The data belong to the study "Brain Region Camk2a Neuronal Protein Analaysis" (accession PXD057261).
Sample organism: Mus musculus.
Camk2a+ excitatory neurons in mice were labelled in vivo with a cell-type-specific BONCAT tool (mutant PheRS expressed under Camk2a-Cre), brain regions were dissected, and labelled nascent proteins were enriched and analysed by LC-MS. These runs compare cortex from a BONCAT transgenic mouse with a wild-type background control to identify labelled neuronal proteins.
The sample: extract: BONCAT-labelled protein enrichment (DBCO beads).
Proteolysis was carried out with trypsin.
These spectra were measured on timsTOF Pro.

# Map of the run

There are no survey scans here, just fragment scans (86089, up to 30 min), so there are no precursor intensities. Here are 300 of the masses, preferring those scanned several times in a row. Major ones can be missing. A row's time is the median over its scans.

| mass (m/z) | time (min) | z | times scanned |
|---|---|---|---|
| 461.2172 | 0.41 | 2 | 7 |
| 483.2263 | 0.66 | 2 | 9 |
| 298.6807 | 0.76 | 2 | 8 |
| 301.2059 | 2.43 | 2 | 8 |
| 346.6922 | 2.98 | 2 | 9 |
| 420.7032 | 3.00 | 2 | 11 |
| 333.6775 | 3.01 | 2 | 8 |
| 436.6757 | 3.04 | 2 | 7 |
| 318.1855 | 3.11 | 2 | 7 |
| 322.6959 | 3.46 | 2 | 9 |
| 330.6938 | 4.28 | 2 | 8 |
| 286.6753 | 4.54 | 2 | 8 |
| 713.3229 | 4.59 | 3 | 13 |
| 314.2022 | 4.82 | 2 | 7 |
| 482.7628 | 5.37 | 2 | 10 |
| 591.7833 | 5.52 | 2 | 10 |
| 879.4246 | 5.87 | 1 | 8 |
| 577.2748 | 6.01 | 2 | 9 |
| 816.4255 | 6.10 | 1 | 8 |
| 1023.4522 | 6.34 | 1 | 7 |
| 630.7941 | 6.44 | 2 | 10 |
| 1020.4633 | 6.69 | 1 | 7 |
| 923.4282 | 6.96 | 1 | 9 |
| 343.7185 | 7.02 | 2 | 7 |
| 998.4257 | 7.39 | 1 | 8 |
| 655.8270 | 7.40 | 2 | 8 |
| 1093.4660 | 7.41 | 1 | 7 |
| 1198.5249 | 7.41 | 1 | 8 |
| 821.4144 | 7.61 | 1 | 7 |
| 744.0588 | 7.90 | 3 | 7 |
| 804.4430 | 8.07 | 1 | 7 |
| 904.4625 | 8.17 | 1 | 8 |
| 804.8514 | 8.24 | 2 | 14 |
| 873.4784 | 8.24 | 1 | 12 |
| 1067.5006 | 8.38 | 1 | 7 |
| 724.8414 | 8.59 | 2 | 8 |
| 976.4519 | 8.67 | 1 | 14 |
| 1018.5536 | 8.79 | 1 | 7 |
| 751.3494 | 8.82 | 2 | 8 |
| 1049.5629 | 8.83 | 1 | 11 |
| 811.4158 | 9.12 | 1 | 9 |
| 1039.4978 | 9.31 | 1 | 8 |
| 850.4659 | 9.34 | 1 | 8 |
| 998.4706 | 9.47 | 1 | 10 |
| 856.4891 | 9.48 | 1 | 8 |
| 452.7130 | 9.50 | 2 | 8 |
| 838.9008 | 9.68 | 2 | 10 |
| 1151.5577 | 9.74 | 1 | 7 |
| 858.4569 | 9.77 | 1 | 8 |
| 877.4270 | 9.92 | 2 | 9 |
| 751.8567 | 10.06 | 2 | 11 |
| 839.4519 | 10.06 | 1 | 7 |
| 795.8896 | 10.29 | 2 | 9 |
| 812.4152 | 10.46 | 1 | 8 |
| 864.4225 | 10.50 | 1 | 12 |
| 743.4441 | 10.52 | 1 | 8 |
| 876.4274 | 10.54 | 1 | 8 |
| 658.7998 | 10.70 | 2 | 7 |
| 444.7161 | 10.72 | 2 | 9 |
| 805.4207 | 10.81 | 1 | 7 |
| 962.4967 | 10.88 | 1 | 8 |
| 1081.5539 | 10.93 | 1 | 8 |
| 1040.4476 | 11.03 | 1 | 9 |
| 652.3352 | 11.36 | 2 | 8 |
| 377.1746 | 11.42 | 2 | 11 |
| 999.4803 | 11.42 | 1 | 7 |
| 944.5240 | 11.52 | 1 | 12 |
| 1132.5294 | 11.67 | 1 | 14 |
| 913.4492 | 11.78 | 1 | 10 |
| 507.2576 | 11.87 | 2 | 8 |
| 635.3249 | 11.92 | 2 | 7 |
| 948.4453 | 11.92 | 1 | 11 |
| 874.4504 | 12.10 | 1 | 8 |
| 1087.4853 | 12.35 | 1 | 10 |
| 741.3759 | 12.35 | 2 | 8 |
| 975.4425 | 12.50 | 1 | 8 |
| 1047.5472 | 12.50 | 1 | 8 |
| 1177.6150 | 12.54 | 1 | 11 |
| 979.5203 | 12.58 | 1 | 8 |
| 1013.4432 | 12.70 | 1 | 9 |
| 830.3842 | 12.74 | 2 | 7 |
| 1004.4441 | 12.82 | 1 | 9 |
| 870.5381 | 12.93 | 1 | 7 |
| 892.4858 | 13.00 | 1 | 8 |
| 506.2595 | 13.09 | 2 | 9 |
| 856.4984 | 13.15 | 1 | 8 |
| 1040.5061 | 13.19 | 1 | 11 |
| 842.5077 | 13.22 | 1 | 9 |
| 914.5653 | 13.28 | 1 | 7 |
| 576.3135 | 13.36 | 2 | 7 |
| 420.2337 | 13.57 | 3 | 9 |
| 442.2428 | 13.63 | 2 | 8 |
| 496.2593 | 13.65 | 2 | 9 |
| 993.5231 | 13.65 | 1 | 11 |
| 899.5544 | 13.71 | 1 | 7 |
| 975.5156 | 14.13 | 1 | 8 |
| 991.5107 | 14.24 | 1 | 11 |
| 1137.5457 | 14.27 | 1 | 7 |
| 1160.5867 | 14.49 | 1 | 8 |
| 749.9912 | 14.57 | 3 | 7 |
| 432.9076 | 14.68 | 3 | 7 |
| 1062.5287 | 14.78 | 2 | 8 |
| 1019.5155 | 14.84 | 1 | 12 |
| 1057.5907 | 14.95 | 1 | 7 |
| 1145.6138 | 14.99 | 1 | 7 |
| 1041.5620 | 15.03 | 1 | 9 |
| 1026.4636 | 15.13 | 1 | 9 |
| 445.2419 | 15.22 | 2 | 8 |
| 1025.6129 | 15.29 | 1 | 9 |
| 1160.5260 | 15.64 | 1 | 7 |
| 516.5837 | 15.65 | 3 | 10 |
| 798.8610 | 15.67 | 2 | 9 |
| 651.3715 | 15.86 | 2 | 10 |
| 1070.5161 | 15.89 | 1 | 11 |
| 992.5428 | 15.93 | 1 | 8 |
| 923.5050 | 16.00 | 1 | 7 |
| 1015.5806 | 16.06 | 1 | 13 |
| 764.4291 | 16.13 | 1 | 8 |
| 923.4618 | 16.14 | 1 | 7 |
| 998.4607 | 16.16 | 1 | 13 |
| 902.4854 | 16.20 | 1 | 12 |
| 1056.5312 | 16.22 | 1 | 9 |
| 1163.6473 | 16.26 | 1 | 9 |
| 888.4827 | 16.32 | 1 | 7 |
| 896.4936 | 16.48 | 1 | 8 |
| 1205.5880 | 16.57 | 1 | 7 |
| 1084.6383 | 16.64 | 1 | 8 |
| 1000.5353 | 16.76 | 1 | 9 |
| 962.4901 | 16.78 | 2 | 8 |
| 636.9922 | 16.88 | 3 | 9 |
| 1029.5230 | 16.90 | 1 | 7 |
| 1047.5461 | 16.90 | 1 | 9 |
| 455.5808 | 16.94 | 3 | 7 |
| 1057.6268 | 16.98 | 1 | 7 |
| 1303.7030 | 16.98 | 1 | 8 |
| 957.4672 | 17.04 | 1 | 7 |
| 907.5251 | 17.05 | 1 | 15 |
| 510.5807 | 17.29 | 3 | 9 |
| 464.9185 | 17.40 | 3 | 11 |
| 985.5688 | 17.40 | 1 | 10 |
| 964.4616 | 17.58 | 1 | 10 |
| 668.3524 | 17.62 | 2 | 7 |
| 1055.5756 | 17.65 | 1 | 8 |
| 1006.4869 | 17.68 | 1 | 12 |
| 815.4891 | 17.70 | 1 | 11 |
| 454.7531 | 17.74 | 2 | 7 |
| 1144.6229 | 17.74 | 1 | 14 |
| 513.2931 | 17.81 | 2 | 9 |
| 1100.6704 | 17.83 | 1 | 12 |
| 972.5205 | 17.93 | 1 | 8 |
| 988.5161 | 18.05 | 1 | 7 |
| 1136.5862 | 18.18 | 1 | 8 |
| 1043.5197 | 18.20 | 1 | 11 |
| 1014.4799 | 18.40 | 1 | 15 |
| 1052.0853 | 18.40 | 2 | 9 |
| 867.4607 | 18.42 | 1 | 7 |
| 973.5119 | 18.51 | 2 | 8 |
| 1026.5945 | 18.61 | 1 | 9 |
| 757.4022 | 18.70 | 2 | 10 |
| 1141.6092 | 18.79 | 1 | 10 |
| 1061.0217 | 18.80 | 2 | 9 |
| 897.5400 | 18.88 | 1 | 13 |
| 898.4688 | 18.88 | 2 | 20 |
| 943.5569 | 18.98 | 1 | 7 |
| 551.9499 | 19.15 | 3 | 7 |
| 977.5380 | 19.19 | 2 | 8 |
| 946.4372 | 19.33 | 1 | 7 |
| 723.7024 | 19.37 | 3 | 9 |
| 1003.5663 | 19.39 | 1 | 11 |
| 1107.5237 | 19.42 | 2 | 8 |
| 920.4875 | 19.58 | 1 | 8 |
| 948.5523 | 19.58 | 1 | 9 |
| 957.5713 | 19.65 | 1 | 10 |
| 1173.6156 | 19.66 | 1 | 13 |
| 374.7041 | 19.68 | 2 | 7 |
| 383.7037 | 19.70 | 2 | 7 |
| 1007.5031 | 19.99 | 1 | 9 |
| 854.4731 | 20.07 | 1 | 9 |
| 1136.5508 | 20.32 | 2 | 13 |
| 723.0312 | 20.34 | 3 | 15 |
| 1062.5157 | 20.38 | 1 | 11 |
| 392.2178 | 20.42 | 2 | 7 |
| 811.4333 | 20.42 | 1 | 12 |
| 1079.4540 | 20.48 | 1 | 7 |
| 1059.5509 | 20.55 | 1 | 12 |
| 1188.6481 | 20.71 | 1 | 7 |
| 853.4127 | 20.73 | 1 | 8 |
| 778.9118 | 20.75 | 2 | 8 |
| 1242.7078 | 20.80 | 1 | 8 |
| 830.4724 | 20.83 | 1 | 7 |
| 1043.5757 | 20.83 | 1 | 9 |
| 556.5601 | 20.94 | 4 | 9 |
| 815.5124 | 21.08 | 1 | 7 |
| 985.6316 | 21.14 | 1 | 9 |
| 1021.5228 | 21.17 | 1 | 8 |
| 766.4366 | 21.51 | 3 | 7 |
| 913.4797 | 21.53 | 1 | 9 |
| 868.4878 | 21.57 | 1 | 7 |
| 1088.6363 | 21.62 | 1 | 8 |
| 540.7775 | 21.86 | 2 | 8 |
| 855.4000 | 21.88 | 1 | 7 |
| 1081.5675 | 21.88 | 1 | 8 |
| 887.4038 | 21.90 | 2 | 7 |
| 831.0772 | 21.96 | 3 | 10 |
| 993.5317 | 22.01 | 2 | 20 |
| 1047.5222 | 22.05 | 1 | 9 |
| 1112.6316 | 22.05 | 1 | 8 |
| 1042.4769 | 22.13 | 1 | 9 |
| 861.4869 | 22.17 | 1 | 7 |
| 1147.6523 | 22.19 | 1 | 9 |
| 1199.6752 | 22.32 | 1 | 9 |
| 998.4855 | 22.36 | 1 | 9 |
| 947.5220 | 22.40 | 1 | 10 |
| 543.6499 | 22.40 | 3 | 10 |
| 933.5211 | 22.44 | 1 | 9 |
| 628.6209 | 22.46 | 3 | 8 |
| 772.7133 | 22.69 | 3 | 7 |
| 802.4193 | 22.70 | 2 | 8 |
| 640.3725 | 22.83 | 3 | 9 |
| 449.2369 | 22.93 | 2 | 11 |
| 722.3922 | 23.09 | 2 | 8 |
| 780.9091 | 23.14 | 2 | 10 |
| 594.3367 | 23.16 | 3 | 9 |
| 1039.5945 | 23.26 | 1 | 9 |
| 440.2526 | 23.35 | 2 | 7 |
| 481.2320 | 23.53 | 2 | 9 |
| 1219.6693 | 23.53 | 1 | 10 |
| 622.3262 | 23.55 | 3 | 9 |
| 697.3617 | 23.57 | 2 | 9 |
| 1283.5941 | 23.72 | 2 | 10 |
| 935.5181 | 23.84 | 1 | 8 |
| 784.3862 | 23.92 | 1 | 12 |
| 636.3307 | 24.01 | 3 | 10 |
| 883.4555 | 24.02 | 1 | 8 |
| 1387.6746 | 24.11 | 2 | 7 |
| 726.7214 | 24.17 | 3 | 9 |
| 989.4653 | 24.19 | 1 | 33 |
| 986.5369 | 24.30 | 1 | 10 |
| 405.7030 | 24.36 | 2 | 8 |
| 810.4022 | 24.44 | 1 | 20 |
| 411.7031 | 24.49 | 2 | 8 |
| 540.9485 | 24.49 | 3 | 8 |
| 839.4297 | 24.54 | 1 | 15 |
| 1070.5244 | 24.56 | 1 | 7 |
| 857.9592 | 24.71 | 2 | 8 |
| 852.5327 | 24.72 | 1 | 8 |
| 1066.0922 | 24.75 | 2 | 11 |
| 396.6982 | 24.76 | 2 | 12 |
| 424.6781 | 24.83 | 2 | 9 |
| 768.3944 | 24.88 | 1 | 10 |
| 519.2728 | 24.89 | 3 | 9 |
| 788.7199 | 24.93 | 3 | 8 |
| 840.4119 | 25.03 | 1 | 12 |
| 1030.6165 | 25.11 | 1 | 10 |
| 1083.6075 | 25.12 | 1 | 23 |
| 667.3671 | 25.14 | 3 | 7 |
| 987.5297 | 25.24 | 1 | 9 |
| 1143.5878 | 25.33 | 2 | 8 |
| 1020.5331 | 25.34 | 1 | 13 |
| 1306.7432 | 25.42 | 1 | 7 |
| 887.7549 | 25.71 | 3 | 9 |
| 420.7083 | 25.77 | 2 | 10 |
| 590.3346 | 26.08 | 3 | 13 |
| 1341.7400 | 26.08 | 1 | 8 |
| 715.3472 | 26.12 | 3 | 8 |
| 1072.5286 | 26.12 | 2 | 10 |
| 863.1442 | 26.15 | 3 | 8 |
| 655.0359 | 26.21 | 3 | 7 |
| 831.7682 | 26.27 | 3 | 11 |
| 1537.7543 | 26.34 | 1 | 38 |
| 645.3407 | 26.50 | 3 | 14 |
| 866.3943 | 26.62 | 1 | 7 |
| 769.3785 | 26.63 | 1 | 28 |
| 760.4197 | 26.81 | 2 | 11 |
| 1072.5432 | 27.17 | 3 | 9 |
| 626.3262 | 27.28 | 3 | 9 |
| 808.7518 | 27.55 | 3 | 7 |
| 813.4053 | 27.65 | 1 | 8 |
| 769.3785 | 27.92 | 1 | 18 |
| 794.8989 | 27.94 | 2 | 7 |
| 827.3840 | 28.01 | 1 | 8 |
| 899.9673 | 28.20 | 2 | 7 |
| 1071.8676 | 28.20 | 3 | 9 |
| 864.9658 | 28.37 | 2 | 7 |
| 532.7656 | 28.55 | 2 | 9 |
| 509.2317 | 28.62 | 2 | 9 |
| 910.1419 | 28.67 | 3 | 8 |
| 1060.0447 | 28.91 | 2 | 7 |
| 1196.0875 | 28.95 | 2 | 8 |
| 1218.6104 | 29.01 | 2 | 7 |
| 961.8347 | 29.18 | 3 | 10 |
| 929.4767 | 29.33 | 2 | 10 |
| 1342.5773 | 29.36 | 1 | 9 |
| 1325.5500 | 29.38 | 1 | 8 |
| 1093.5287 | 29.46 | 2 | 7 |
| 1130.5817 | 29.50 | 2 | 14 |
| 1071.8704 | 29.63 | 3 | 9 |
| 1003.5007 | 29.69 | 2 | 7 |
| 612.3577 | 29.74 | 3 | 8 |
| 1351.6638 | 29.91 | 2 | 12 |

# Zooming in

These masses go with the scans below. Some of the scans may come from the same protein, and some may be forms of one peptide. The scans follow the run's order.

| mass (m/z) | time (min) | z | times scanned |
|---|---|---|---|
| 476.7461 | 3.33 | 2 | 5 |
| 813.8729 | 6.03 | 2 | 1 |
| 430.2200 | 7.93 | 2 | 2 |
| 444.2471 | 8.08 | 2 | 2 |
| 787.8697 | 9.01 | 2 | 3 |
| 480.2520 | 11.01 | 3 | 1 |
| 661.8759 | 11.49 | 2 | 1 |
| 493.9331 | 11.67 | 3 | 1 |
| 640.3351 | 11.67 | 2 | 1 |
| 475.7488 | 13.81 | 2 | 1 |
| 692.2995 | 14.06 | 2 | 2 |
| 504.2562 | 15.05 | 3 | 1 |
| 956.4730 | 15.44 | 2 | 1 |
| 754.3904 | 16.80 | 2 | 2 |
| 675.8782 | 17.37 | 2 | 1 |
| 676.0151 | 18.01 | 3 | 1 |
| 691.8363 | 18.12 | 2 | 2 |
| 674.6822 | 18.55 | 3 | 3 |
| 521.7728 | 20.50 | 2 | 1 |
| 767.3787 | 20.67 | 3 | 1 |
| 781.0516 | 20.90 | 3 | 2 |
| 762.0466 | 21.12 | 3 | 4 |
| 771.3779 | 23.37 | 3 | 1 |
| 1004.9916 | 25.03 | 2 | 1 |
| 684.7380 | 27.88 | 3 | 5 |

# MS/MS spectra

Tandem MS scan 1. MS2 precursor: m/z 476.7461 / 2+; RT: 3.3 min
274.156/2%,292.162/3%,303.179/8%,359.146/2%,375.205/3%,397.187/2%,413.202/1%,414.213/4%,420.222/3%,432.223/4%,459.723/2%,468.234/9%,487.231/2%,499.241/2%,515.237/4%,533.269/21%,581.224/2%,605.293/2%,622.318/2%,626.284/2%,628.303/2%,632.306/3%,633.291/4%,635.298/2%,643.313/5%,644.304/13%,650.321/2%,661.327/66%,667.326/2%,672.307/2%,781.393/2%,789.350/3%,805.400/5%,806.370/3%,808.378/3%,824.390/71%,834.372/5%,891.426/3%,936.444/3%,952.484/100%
Peak labels: y2 = 303.179, y3 = 432.223, y4 = 533.269, y5 = 661.327, y6 = 824.390, b2 = 292.162, b3 = 420.222, b5 = 650.321, y3-H2O = 414.213, y5-H2O = 643.313, y5-NH3 = 644.304, y6-H2O = 806.370, b2-H2O = 274.156, b5-H2O = 632.306, b5-NH3 = 633.291, a5 = 622.318, precursor-NH3^2 = 468.234, precursor = 952.484
Interpretation: KYQTEQR - 99%
From: BAR/IMD domain-containing adapter protein 2 (Baiap2, Q8BKX1)

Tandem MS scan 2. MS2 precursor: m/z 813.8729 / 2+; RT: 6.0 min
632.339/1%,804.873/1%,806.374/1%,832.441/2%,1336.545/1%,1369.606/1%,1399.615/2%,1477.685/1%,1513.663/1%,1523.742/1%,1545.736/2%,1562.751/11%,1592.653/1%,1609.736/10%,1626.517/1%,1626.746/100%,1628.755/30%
Peak labels: y5 = 632.339, y7 = 832.441, y12 = 1399.615, y13 = 1513.663, precursor-H2O^2 = 804.873, precursor = 1626.746
Interpretation: INGM(+15.99)SM(+15.99)ETVNKDQK - 90%
From: Neural cell adhesion molecule L1 (L1cam, P11627)

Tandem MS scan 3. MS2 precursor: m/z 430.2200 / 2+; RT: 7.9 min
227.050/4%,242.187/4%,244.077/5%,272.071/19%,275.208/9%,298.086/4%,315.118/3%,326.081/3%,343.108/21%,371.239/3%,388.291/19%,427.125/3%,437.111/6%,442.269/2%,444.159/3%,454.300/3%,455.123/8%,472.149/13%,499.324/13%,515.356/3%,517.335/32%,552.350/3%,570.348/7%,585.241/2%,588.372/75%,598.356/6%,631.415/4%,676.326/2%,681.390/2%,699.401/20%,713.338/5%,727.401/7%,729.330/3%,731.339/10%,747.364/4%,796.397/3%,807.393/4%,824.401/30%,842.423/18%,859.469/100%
Peak labels: y2 = 275.208, y3 = 388.291, y4 = 517.335, y5 = 588.372, y6 = 699.401, b2 = 272.071, b3 = 343.108, b4 = 472.149, b5 = 585.241, b6 = 713.338, y4-H2O = 499.324, y6-H2O = 681.390, b3-NH3 = 326.081, b4-NH3 = 455.123, a2 = 244.077, a3 = 315.118, internal LK = 242.187, internal AELK = 442.269
Interpretation: C(+57.02)Q(-17.03)AELKK - 90%
From: BAR/IMD domain-containing adapter protein 2 (Baiap2, Q8BKX1)

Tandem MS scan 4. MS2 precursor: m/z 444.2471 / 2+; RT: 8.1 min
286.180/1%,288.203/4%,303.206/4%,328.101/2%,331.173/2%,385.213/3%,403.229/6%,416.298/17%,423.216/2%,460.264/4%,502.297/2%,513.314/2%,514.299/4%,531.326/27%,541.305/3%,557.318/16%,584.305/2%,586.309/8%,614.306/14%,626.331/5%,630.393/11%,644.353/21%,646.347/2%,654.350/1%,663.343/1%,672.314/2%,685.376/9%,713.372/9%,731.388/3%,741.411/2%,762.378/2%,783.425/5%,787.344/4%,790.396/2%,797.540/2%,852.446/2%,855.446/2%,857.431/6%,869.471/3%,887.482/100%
Peak labels: y3 = 460.264, y4 = 557.318, y5 = 644.353, b3 = 331.173, b5 = 614.306, b6 = 713.372, y6-NH3 = 783.425, a5 = 586.309, a6 = 685.376, precursor = 887.482
Interpretation: SRSPWVR - 98%
From: Glucose-6-phosphatase 3 (G6pc3, Q6NSQ9)

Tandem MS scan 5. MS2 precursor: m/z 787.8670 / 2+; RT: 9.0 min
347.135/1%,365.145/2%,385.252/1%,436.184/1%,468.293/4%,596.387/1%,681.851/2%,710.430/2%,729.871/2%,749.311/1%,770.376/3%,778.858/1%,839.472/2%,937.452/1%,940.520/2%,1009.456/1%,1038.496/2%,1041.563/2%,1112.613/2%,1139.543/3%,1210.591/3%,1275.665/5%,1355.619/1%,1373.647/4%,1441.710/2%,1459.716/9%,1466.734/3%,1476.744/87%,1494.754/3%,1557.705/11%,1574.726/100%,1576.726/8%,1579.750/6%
Peak labels: y3 = 385.252, y7 = 937.452, y8 = 1038.496, y9 = 1139.543, y10 = 1210.591, y11 = 1373.647, b3 = 365.145, b4 = 436.184, b9 = 1009.456, y4-H3PO4 = 468.293, y5-H3PO4 = 596.387, y6-H3PO4 = 710.430, y7-H3PO4 = 839.472, y8-H3PO4 = 940.520, y9-H3PO4 = 1041.563, y10-H3PO4 = 1112.613, y11-H3PO4 = 1275.665, y11-H2O = 1355.619, y12-H3PO4^2 = 681.851, b3-H2O = 347.135, b7-H2O = 749.311, precursor-H2O^2 = 778.858, precursor = 1574.726
Interpretation: NSYATTENKT(+79.97)LPR - 98%
From: BAR/IMD domain-containing adapter protein 2 (Baiap2, Q8BKX1)

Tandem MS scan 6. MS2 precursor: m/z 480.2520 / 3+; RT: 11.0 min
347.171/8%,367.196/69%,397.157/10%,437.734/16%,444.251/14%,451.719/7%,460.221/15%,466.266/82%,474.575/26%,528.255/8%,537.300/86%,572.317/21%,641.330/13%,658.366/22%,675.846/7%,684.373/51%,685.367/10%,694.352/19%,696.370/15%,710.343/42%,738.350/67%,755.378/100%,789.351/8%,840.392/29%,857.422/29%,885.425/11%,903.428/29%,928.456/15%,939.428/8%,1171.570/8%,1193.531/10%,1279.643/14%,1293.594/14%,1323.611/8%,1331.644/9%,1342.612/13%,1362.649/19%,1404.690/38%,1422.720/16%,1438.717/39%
Peak labels: y3 = 367.196, y4 = 466.266, y5 = 537.300, y6 = 684.373, b4 = 444.251, b5 = 572.317, b6 = 641.330, b7 = 755.378, b8^2 = 451.719, b7-NH3 = 738.350, b8-NH3 = 885.425, precursor-NH3^3 = 474.575
Interpretation: SRVTQS(-18.01)NFAVGYK - 85%
From: Non-selective voltage-gated ion channel VDAC1 (Vdac1, Q60932)

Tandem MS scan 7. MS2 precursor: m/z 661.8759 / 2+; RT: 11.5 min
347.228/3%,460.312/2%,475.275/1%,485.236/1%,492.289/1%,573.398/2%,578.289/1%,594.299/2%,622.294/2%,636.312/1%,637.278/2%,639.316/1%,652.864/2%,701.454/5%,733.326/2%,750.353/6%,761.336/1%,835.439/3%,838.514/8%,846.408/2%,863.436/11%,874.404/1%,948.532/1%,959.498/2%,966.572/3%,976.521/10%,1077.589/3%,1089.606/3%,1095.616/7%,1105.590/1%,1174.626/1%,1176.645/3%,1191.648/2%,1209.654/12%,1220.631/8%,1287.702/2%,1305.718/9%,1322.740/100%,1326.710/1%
Peak labels: y3 = 347.228, y4 = 460.312, y5 = 573.398, y6 = 701.454, y7 = 838.514, y8 = 966.572, y9 = 1095.616, y10 = 1209.654, b4 = 485.236, b5 = 622.294, b6 = 750.353, b7 = 863.436, b8 = 976.521, b9 = 1089.606, b10 = 1176.645, y8-NH3^2 = 475.275, y10-H2O = 1191.648, b6-NH3 = 733.326, b7-NH3 = 846.408, b8-NH3 = 959.498, a5 = 594.299, a7 = 835.439, a8 = 948.532, precursor-H2O^2 = 652.864, precursor = 1322.740, internal HQLI = 492.289
Interpretation: LNEQHQLILSK - 99%
From: Stromal membrane-associated protein 1 (Smap1, Q91VZ6)

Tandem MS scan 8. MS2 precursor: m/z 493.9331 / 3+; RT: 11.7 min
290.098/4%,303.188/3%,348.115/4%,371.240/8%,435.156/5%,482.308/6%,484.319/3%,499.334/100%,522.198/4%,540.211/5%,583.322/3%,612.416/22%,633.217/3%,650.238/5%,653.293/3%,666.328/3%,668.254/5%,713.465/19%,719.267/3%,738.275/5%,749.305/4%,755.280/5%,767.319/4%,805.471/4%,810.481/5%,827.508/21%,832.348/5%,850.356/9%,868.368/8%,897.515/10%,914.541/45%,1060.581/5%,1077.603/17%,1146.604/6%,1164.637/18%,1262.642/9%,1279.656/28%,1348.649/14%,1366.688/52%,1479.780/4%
Peak labels: y4 = 499.334, y5 = 612.416, y6 = 713.465, y7 = 827.508, y8 = 914.541, y9 = 1077.603, y10 = 1164.637, y11 = 1279.656, y12 = 1366.688, b7 = 767.319, b8 = 868.368, y4-NH3 = 482.308, y7-NH3 = 810.481, y8-NH3 = 897.515, y9-NH3 = 1060.581, y11-NH3 = 1262.642, b7-H2O = 749.305, b8-H2O = 850.356, precursor = 1479.780, internal SDS = 290.098
Interpretation: LSDSYSNTLPVRK - 99%
From: BAR/IMD domain-containing adapter protein 2 (Baiap2, Q8BKX1)

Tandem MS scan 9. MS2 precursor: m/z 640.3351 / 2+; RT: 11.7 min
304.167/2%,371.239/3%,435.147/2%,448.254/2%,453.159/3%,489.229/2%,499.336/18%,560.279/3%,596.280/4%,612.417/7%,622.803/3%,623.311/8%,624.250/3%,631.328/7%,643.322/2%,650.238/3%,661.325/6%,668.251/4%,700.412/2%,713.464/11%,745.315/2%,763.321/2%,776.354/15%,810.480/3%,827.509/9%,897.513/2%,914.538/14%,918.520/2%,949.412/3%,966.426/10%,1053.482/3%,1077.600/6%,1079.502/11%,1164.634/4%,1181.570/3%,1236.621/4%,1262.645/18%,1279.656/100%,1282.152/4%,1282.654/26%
Compared with scan 8, this peptide measures about 200.12 Da lighter. Recurring here: scan 8's y4, y5, y6, y7, y8, y9 and y10. Shifted by that mass: scan 8's b8 to 668.251 (b6 here).
Peak labels: y4 = 499.336, y5 = 612.417, y6 = 713.464, y7 = 827.509, y8 = 914.538, y9 = 1077.600, y10 = 1164.634, b4 = 453.159, b6 = 668.251, y7-NH3 = 810.480, y8-NH3 = 897.513, b4-H2O = 435.147, b6-H2O = 650.238, b7-H2O = 763.321, precursor-H2O^2 = 631.328, precursor = 1279.656
Interpretation: DSYSNTLPVRK - 99%
From: BAR/IMD domain-containing adapter protein 2 (Baiap2, Q8BKX1)

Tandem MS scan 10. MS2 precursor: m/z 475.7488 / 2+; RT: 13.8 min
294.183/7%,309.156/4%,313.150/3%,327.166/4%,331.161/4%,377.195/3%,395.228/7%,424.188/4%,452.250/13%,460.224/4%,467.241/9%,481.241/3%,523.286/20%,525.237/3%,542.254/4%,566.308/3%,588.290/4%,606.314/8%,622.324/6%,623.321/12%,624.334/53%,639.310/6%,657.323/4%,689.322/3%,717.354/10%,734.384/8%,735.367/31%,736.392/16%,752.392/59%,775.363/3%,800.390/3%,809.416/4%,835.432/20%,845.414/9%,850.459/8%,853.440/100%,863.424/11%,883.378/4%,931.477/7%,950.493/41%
Peak labels: y2 = 294.183, y3 = 395.228, y4 = 452.250, y5 = 523.286, y6 = 624.334, y7 = 752.392, y8 = 853.440, b3 = 327.166, b7 = 657.323, y7-H2O = 734.384, y7-NH3 = 735.367, y8-H2O = 835.432, b3-H2O = 309.156, b5-H2O = 481.241, b7-H2O = 639.310, precursor-NH3^2 = 467.241, precursor = 950.493, internal TQT-H2O = 313.150, internal TQT = 331.161
Interpretation: PTQTAGTFK - 99%
From: BAR/IMD domain-containing adapter protein 2 (Baiap2, Q8BKX1)

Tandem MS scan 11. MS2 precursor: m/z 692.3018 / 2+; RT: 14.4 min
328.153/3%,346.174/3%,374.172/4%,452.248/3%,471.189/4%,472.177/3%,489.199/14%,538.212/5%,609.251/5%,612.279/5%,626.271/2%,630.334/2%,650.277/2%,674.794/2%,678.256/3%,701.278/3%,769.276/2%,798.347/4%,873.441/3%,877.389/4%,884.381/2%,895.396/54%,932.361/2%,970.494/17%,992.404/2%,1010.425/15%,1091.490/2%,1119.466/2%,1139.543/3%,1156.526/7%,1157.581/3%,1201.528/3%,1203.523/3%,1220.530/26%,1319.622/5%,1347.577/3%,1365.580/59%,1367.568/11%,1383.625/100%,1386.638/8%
Peak labels: y4 = 452.248, y5 = 612.279, y7 = 798.347, y8 = 895.396, y9 = 1010.425, y11 = 1220.530, b3 = 374.172, b4 = 489.199, b6 = 701.278, y8-H2O = 877.389, y9-H2O = 992.404, y10-H2O = 1091.490, b4-H2O = 471.189, b4-NH3 = 472.177, a3 = 346.174, internal PDAC(+57.02)FS = 678.256
Interpretation: YQ(-17.03)VDPDAC(+57.02)FSAK - 75%
From: Non-selective voltage-gated ion channel VDAC1 (Vdac1, Q60932), if the peptide is right

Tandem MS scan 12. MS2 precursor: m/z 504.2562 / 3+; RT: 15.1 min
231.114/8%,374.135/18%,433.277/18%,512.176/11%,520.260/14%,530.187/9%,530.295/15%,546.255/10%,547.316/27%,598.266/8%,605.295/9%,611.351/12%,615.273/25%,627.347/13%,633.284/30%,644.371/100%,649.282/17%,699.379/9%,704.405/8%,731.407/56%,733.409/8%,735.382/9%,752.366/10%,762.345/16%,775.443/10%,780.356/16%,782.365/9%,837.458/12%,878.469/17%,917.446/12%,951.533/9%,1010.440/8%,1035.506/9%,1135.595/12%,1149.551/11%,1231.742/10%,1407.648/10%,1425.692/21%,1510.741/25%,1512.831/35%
Peak labels: y4 = 433.277, y5 = 547.316, y6 = 644.371, y7 = 731.407, y8 = 878.469, y11 = 1149.551, b5 = 546.255, b6 = 633.284, b7 = 780.356, y5-NH3 = 530.295, y6-NH3 = 627.347, y10-NH3 = 1035.506, b6-H2O = 615.273, b7-H2O = 762.345, a6 = 605.295, precursor = 1510.741
Interpretation: LTFD(-18.01)SSFSPNTGKK - 15%; alternatively LTFDSS(-18.01)FSPNTGKK - 10%; alternatively LTFDS(-18.01)SFSPNTGKK - 10%
Positional isomers that this scan does not fully resolve.
From: Non-selective voltage-gated ion channel VDAC1 (Vdac1, Q60932), if the peptide is right

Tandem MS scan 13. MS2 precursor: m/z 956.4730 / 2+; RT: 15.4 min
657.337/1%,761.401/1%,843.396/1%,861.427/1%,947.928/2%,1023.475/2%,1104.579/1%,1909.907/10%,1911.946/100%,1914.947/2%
Peak labels: y8 = 1023.475, b6 = 761.401, y7-NH3 = 843.396, precursor = 1911.946
Interpretation: VIQC(+57.02)FIQYGNEEQRK - 60%
From: Pumilio homolog 3 (Pum3, Q8BKS9), if the peptide is right

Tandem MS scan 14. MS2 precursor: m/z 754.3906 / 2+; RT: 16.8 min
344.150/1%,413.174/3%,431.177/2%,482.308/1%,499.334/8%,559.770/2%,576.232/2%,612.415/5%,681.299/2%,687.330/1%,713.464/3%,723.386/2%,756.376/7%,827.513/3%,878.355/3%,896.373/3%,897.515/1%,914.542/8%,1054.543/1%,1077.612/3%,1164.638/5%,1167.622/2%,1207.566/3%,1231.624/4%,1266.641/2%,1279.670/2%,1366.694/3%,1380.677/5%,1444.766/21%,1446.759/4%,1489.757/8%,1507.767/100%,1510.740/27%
Against scan 8, the neutral mass is about 27.99 Da heavier. Shared peaks include scan 8's y5, y6, y7, y8, y9, y10, y11 and y12. Shifted by that mass: scan 8's b8 to 896.373.
Peak labels: y4 = 499.334, y5 = 612.415, y6 = 713.464, y7 = 827.513, y8 = 914.542, y9 = 1077.612, y10 = 1164.638, y11 = 1279.670, y12 = 1366.694, b3 = 344.150, b4 = 431.177, b8 = 896.373, y4-NH3 = 482.308, y8-NH3 = 897.515, b4-H2O = 413.174, b5-H2O = 576.232, b8-H2O = 878.355, precursor = 1507.767
Interpretation: (+27.99)-LSDSYSNTLPVRK - 90%
From: BAR/IMD domain-containing adapter protein 2 (Baiap2, Q8BKX1)

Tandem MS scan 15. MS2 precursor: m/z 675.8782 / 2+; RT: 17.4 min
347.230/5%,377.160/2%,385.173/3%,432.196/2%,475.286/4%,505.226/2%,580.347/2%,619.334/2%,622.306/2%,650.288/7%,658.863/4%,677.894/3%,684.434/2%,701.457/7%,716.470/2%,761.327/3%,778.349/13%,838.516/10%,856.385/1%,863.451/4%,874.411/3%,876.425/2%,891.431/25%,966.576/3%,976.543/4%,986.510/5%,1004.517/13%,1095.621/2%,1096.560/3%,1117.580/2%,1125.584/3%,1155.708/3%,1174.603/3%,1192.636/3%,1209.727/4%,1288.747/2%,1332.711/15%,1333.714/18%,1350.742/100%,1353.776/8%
Against scan 7, this peptide measures about 28.00 Da heavier. Recurring here: scan 7's y3, y6, y7, y8 and y9. Moved by the same mass: that scan's b5 to 650.288, b6 to 778.349, b7 to 891.431, b8 to 1004.517.
Peak labels: y3 = 347.230, y6 = 701.457, y7 = 838.516, y8 = 966.576, y9 = 1095.621, b3 = 385.173, b5 = 650.288, b6 = 778.349, b7 = 891.431, b8 = 1004.517, y6-NH3 = 684.434, y10-NH3 = 1192.636, b6-NH3 = 761.327, b7-NH3 = 874.411, b8-H2O = 986.510, precursor = 1350.742
Interpretation: (+27.99)-LNEQHQLILSK - 85%
From: Stromal membrane-associated protein 1 (Smap1, Q91VZ6)

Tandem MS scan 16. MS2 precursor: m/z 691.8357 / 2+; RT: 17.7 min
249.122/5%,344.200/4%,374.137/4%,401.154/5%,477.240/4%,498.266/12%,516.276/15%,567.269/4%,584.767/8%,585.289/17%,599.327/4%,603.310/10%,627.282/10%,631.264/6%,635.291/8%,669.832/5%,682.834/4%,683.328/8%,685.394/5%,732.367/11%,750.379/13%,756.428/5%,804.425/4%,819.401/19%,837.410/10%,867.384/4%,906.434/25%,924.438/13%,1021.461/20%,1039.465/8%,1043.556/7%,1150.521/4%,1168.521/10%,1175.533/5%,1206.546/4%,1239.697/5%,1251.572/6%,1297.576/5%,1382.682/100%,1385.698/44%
Peak labels: -
Interpretation: unidentified

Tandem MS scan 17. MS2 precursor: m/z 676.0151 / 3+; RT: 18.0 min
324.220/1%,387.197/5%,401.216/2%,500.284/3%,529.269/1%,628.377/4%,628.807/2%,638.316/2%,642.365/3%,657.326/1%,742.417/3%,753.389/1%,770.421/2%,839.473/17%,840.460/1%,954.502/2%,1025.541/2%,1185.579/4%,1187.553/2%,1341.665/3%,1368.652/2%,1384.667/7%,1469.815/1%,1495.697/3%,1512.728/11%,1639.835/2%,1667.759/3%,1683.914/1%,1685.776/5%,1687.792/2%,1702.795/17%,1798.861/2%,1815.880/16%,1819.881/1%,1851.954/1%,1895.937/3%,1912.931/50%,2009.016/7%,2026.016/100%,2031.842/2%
Peak labels: y3 = 387.197, y4 = 500.284, y5 = 628.377, y6 = 742.417, y7 = 839.473, y8 = 954.502, y9 = 1025.541, y10 = 1185.579, y11^2 = 628.807, y12 = 1384.667, y13 = 1512.728, y14 = 1702.795, y15 = 1815.880, y16 = 1912.931, y16^3 = 638.316, b5 = 642.365, b6 = 770.421, b10 = 1187.553, b14 = 1639.835, y13-NH3 = 1495.697, y14-NH3 = 1685.776, y15-NH3 = 1798.861, b6-NH3 = 753.389, precursor = 2026.016, internal PLW(+3.99) = 401.216
Interpretation: LPLW(+3.99)QQAC(+57.02)ADPNKIPDR - 90%
From: BAR/IMD domain-containing adapter protein 2 (Baiap2, Q8BKX1)

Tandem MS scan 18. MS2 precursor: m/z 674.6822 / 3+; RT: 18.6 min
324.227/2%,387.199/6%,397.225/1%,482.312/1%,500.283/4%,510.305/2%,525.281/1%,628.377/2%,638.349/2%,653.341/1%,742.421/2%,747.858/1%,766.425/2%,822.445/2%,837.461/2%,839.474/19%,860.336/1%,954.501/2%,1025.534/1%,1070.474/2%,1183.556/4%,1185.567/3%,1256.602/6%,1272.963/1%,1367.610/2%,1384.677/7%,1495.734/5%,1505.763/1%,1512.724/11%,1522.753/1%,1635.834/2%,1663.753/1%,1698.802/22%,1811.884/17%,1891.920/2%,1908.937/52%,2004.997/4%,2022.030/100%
Relative to scan 17, this peptide measures about 4.00 Da lighter. The peaks in common include scan 17's y4, y5, y6, y7, y8, y9, y10 and y13. Shifted by that mass: scan 17's b6 to 766.425, b10 to 1183.556, b14 to 1635.834, y14 to 1698.802, y15 to 1811.884.
Peak labels: y3 = 387.199, y4 = 500.283, y5 = 628.377, y6 = 742.421, y7 = 839.474, y8 = 954.501, y9 = 1025.534, y10 = 1185.567, y11 = 1256.602, y13 = 1512.724, y14 = 1698.802, y15 = 1811.884, y16 = 1908.937, b3 = 324.227, b4 = 510.305, b6 = 766.425, b7 = 837.461, b10 = 1183.556, b13 = 1522.753, b14 = 1635.834, y7-NH3 = 822.445, y13-H2O^2 = 747.858, y16-NH3 = 1891.920, a4 = 482.312, precursor = 2022.030, internal PLW = 397.225, internal PLWQ = 525.281, internal PLWQQ = 653.341
Interpretation: LPLWQQAC(+57.02)ADPNKIPDR - 99%
From: BAR/IMD domain-containing adapter protein 2 (Baiap2, Q8BKX1)

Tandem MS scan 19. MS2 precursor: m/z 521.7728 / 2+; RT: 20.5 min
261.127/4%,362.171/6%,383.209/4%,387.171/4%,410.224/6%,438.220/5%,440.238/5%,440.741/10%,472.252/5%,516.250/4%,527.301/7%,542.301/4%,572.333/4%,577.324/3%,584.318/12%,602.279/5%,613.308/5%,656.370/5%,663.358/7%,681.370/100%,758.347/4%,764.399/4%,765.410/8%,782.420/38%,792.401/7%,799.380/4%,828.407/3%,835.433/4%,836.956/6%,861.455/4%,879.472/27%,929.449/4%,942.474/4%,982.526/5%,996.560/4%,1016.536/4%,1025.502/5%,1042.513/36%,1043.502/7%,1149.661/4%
Peak labels: -
Interpretation: no reliable match

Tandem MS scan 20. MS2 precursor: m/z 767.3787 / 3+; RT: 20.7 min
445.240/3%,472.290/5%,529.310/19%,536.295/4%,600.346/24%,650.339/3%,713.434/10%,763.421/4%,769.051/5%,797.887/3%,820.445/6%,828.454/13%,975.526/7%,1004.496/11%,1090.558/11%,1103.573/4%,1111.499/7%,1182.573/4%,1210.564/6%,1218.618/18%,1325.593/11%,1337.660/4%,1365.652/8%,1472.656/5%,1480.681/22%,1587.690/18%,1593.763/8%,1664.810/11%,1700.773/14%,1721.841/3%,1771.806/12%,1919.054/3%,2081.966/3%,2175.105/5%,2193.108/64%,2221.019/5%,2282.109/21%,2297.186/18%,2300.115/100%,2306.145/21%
Peak labels: -
Interpretation: no peptide assigned

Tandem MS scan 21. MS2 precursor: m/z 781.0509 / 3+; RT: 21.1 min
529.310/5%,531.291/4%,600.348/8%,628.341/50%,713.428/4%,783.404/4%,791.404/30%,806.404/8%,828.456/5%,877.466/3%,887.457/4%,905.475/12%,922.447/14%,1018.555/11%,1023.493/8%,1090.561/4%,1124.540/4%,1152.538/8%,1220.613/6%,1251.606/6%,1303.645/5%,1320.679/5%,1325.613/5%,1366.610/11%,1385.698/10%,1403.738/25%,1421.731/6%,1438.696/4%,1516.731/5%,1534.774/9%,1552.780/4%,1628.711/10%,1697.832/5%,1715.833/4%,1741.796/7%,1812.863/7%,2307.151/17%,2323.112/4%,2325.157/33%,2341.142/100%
Peak labels: y5 = 529.310, y6 = 600.348, y7 = 713.428, y8 = 828.456, y10 = 1090.561, b7 = 877.466, b9 = 1152.538, b10 = 1251.606, b11 = 1366.610, b13 = 1628.711, b14 = 1741.796, b15 = 1812.863, y17-H2O^2 = 922.447, precursor = 2341.142
Interpretation: REH(+57.02)INLGC(+57.02)DVDFDIAGPSIR - 35%
From: Non-selective voltage-gated ion channel VDAC1 (Vdac1, Q60932), if the peptide is right

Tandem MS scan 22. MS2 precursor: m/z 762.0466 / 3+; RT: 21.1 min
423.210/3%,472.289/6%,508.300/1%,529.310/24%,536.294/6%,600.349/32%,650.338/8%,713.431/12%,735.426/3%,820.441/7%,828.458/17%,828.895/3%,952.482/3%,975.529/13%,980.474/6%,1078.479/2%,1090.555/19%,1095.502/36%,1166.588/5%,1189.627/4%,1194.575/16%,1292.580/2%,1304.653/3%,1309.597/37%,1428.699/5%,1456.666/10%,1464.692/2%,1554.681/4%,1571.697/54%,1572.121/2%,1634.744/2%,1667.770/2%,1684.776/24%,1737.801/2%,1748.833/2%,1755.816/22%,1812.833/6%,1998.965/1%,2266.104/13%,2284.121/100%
Peak labels: y4 = 472.289, y5 = 529.310, y6 = 600.349, y7 = 713.431, y8 = 828.458, y9 = 975.529, y10 = 1090.555, y11 = 1189.627, y12 = 1304.653, y13 = 1464.692, y16 = 1748.833, y18 = 1998.965, b3 = 423.210, b4 = 536.294, b5 = 650.338, b7 = 820.441, b8 = 980.474, b9 = 1095.502, b10 = 1194.575, b11 = 1309.597, b12 = 1456.666, b13 = 1571.697, b14 = 1684.776, b15 = 1755.816, b16 = 1812.833, b9-NH3 = 1078.479, b11-NH3 = 1292.580, b13-NH3 = 1554.681, b15-H2O = 1737.801, a4 = 508.300, a8 = 952.482, precursor = 2284.121
Interpretation: REHINLGC(+57.02)DVDFDIAGPSIR - 99%
From: Non-selective voltage-gated ion channel VDAC1 (Vdac1, Q60932)

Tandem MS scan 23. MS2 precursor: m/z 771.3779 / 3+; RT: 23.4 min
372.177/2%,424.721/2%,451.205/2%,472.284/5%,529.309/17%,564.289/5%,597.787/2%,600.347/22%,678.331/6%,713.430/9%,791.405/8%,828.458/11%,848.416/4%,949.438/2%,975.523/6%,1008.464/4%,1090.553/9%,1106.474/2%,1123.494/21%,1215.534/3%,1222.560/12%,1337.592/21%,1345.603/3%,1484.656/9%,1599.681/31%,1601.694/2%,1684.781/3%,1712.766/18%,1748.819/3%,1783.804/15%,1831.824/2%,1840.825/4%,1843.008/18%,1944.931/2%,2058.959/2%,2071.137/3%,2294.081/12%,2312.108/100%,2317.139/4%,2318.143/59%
Compared with scan 22, this peptide measures about 27.99 Da heavier. Shared peaks include that scan's y4, y5, y6, y7, y8, y9, y10 and y16. Shifted by that mass: scan 22's b3 to 451.205, b4 to 564.289, b5 to 678.331, b8 to 1008.464, b9 to 1123.494.
Peak labels: y4 = 472.284, y5 = 529.309, y6 = 600.347, y7 = 713.430, y8 = 828.458, y9 = 975.523, y10 = 1090.553, y16 = 1748.819, b3 = 451.205, b4 = 564.289, b5 = 678.331, b7^2 = 424.721, b8 = 1008.464, b9 = 1123.494, b10 = 1222.560, b11 = 1337.592, b12 = 1484.656, b13 = 1599.681, b14 = 1712.766, b15 = 1783.804, b16 = 1840.825, b9-NH3 = 1106.474, a14 = 1684.781, precursor = 2312.108
Interpretation: (+27.99)-REHINLGC(+57.02)DVDFDIAGPSIR - 85%
From: Non-selective voltage-gated ion channel VDAC1 (Vdac1, Q60932)

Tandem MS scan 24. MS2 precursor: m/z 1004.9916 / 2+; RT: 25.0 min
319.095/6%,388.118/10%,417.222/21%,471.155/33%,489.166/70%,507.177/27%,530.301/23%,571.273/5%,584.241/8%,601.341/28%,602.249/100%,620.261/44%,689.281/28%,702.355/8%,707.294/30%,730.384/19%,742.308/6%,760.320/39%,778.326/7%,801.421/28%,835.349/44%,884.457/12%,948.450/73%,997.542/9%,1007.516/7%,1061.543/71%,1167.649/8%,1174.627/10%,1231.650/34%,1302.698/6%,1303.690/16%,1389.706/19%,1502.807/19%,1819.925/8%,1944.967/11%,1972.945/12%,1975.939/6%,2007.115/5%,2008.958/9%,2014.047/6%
Peak labels: y3 = 417.222, y4 = 530.301, y5 = 601.341, y6 = 730.384, y7 = 801.421, y9 = 1061.543, y10 = 1174.627, y11 = 1231.650, y12 = 1302.698, y13 = 1389.706, y14 = 1502.807, y17 = 1819.925, b2 = 319.095, b4 = 507.177, b5 = 620.261, b6 = 707.294, b7 = 778.326, b8 = 835.349, y8-CH4SO = 884.457, y9-CH4SO = 997.542, y11-CH4SO = 1167.649, b3-H2O = 388.118, b4-H2O = 489.166, b5-H2O = 602.249, b6-H2O = 689.281, b7-H2O = 760.320
Interpretation: (+42.01)-M(+15.99)ESTLSAGIIM(+15.99)AEALQNR - 99%
From: Glucose-6-phosphatase 3 (G6pc3, Q6NSQ9)

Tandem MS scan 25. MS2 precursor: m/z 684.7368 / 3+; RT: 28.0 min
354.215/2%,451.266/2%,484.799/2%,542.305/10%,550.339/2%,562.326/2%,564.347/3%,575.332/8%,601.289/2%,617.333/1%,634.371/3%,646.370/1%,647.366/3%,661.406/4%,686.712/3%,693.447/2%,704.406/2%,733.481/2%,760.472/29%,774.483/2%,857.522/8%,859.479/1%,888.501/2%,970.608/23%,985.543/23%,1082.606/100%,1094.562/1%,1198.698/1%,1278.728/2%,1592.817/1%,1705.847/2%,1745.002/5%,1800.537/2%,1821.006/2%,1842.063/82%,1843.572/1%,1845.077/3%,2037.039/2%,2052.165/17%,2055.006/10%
Peak labels: y5 = 575.332, y6 = 646.370, y8 = 888.501, y9 = 985.543, y10 = 1082.606, y12 = 1278.728, y17 = 1745.002, y18 = 1842.063, b6 = 564.347, b7 = 661.406, b8 = 774.483, b10 = 970.608, internal PGAK = 354.215, internal PGAKP = 451.266
Interpretation: PIPGAKPLPVPPELAPFVGR - 99%
From: BAR/IMD domain-containing adapter protein 2 (Baiap2, Q8BKX1)

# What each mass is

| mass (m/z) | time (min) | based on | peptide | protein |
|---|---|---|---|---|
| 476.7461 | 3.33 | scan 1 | KYQTEQR | Baiap2 |
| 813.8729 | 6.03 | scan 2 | INGM(+15.99)SM(+15.99)ETVNKDQK | L1cam |
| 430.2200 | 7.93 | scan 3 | C(+57.02)Q(-17.03)AELKK | Baiap2 |
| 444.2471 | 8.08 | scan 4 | SRSPWVR | G6pc3 |
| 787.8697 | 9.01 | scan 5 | NSYATTENKT(+79.97)LPR | Baiap2 |
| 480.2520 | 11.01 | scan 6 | SRVTQS(-18.01)NFAVGYK | Vdac1 |
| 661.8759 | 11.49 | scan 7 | LNEQHQLILSK | Smap1 |
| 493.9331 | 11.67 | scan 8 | LSDSYSNTLPVRK | Baiap2 |
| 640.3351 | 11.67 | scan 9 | DSYSNTLPVRK | Baiap2 |
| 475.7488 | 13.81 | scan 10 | PTQTAGTFK | Baiap2 |
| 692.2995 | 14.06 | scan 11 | YQ(-17.03)VDPDAC(+57.02)FSAK (uncertain) | Vdac1, if the peptide is right |
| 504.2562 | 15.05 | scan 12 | LTFD(-18.01)SSFSPNTGKK (only a guess) | Vdac1, if the peptide is right |
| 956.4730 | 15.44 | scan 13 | VIQC(+57.02)FIQYGNEEQRK (uncertain) | Pum3, if the peptide is right |
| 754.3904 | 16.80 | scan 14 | (+27.99)-LSDSYSNTLPVRK | Baiap2 |
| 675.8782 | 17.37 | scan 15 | (+27.99)-LNEQHQLILSK | Smap1 |
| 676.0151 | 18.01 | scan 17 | LPLW(+3.99)QQAC(+57.02)ADPNKIPDR | Baiap2 |
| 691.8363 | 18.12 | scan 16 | unknown | - |
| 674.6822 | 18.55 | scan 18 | LPLWQQAC(+57.02)ADPNKIPDR | Baiap2 |
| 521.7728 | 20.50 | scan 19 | unknown | - |
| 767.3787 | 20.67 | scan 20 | unknown | - |
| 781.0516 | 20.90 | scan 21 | REH(+57.02)INLGC(+57.02)DVDFDIAGPSIR (only a guess) | Vdac1, if the peptide is right |
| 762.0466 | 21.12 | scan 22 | REHINLGC(+57.02)DVDFDIAGPSIR | Vdac1 |
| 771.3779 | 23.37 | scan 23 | (+27.99)-REHINLGC(+57.02)DVDFDIAGPSIR | Vdac1 |
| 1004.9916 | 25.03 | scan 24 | (+42.01)-M(+15.99)ESTLSAGIIM(+15.99)AEALQNR | G6pc3 |
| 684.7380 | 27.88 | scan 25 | PIPGAKPLPVPPELAPFVGR | Baiap2 |

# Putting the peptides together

- Scans 1, 3, 5, 8, 9, 10, 14, 17, 18 and 25: 8 peptides of BAR/IMD domain-containing adapter protein 2 (Baiap2, Q8BKX1). These scans cover residues 122-128, 137-143, 223-239, 271-290, 334-346, 352-364 and 480-488 of its 535 residues.
- Scans 4 and 24: 2 peptides of Glucose-6-phosphatase 3 (G6pc3, Q6NSQ9). These scans cover residues 1-18 and 137-143 of its 346 residues.
- Scans 6, 22 and 23: 2 peptides of Non-selective voltage-gated ion channel VDAC1 (Vdac1, Q60932). These scans cover residues 133-152 and 175-187 of its 296 residues. Scans 11, 12 and 21 may belong here too.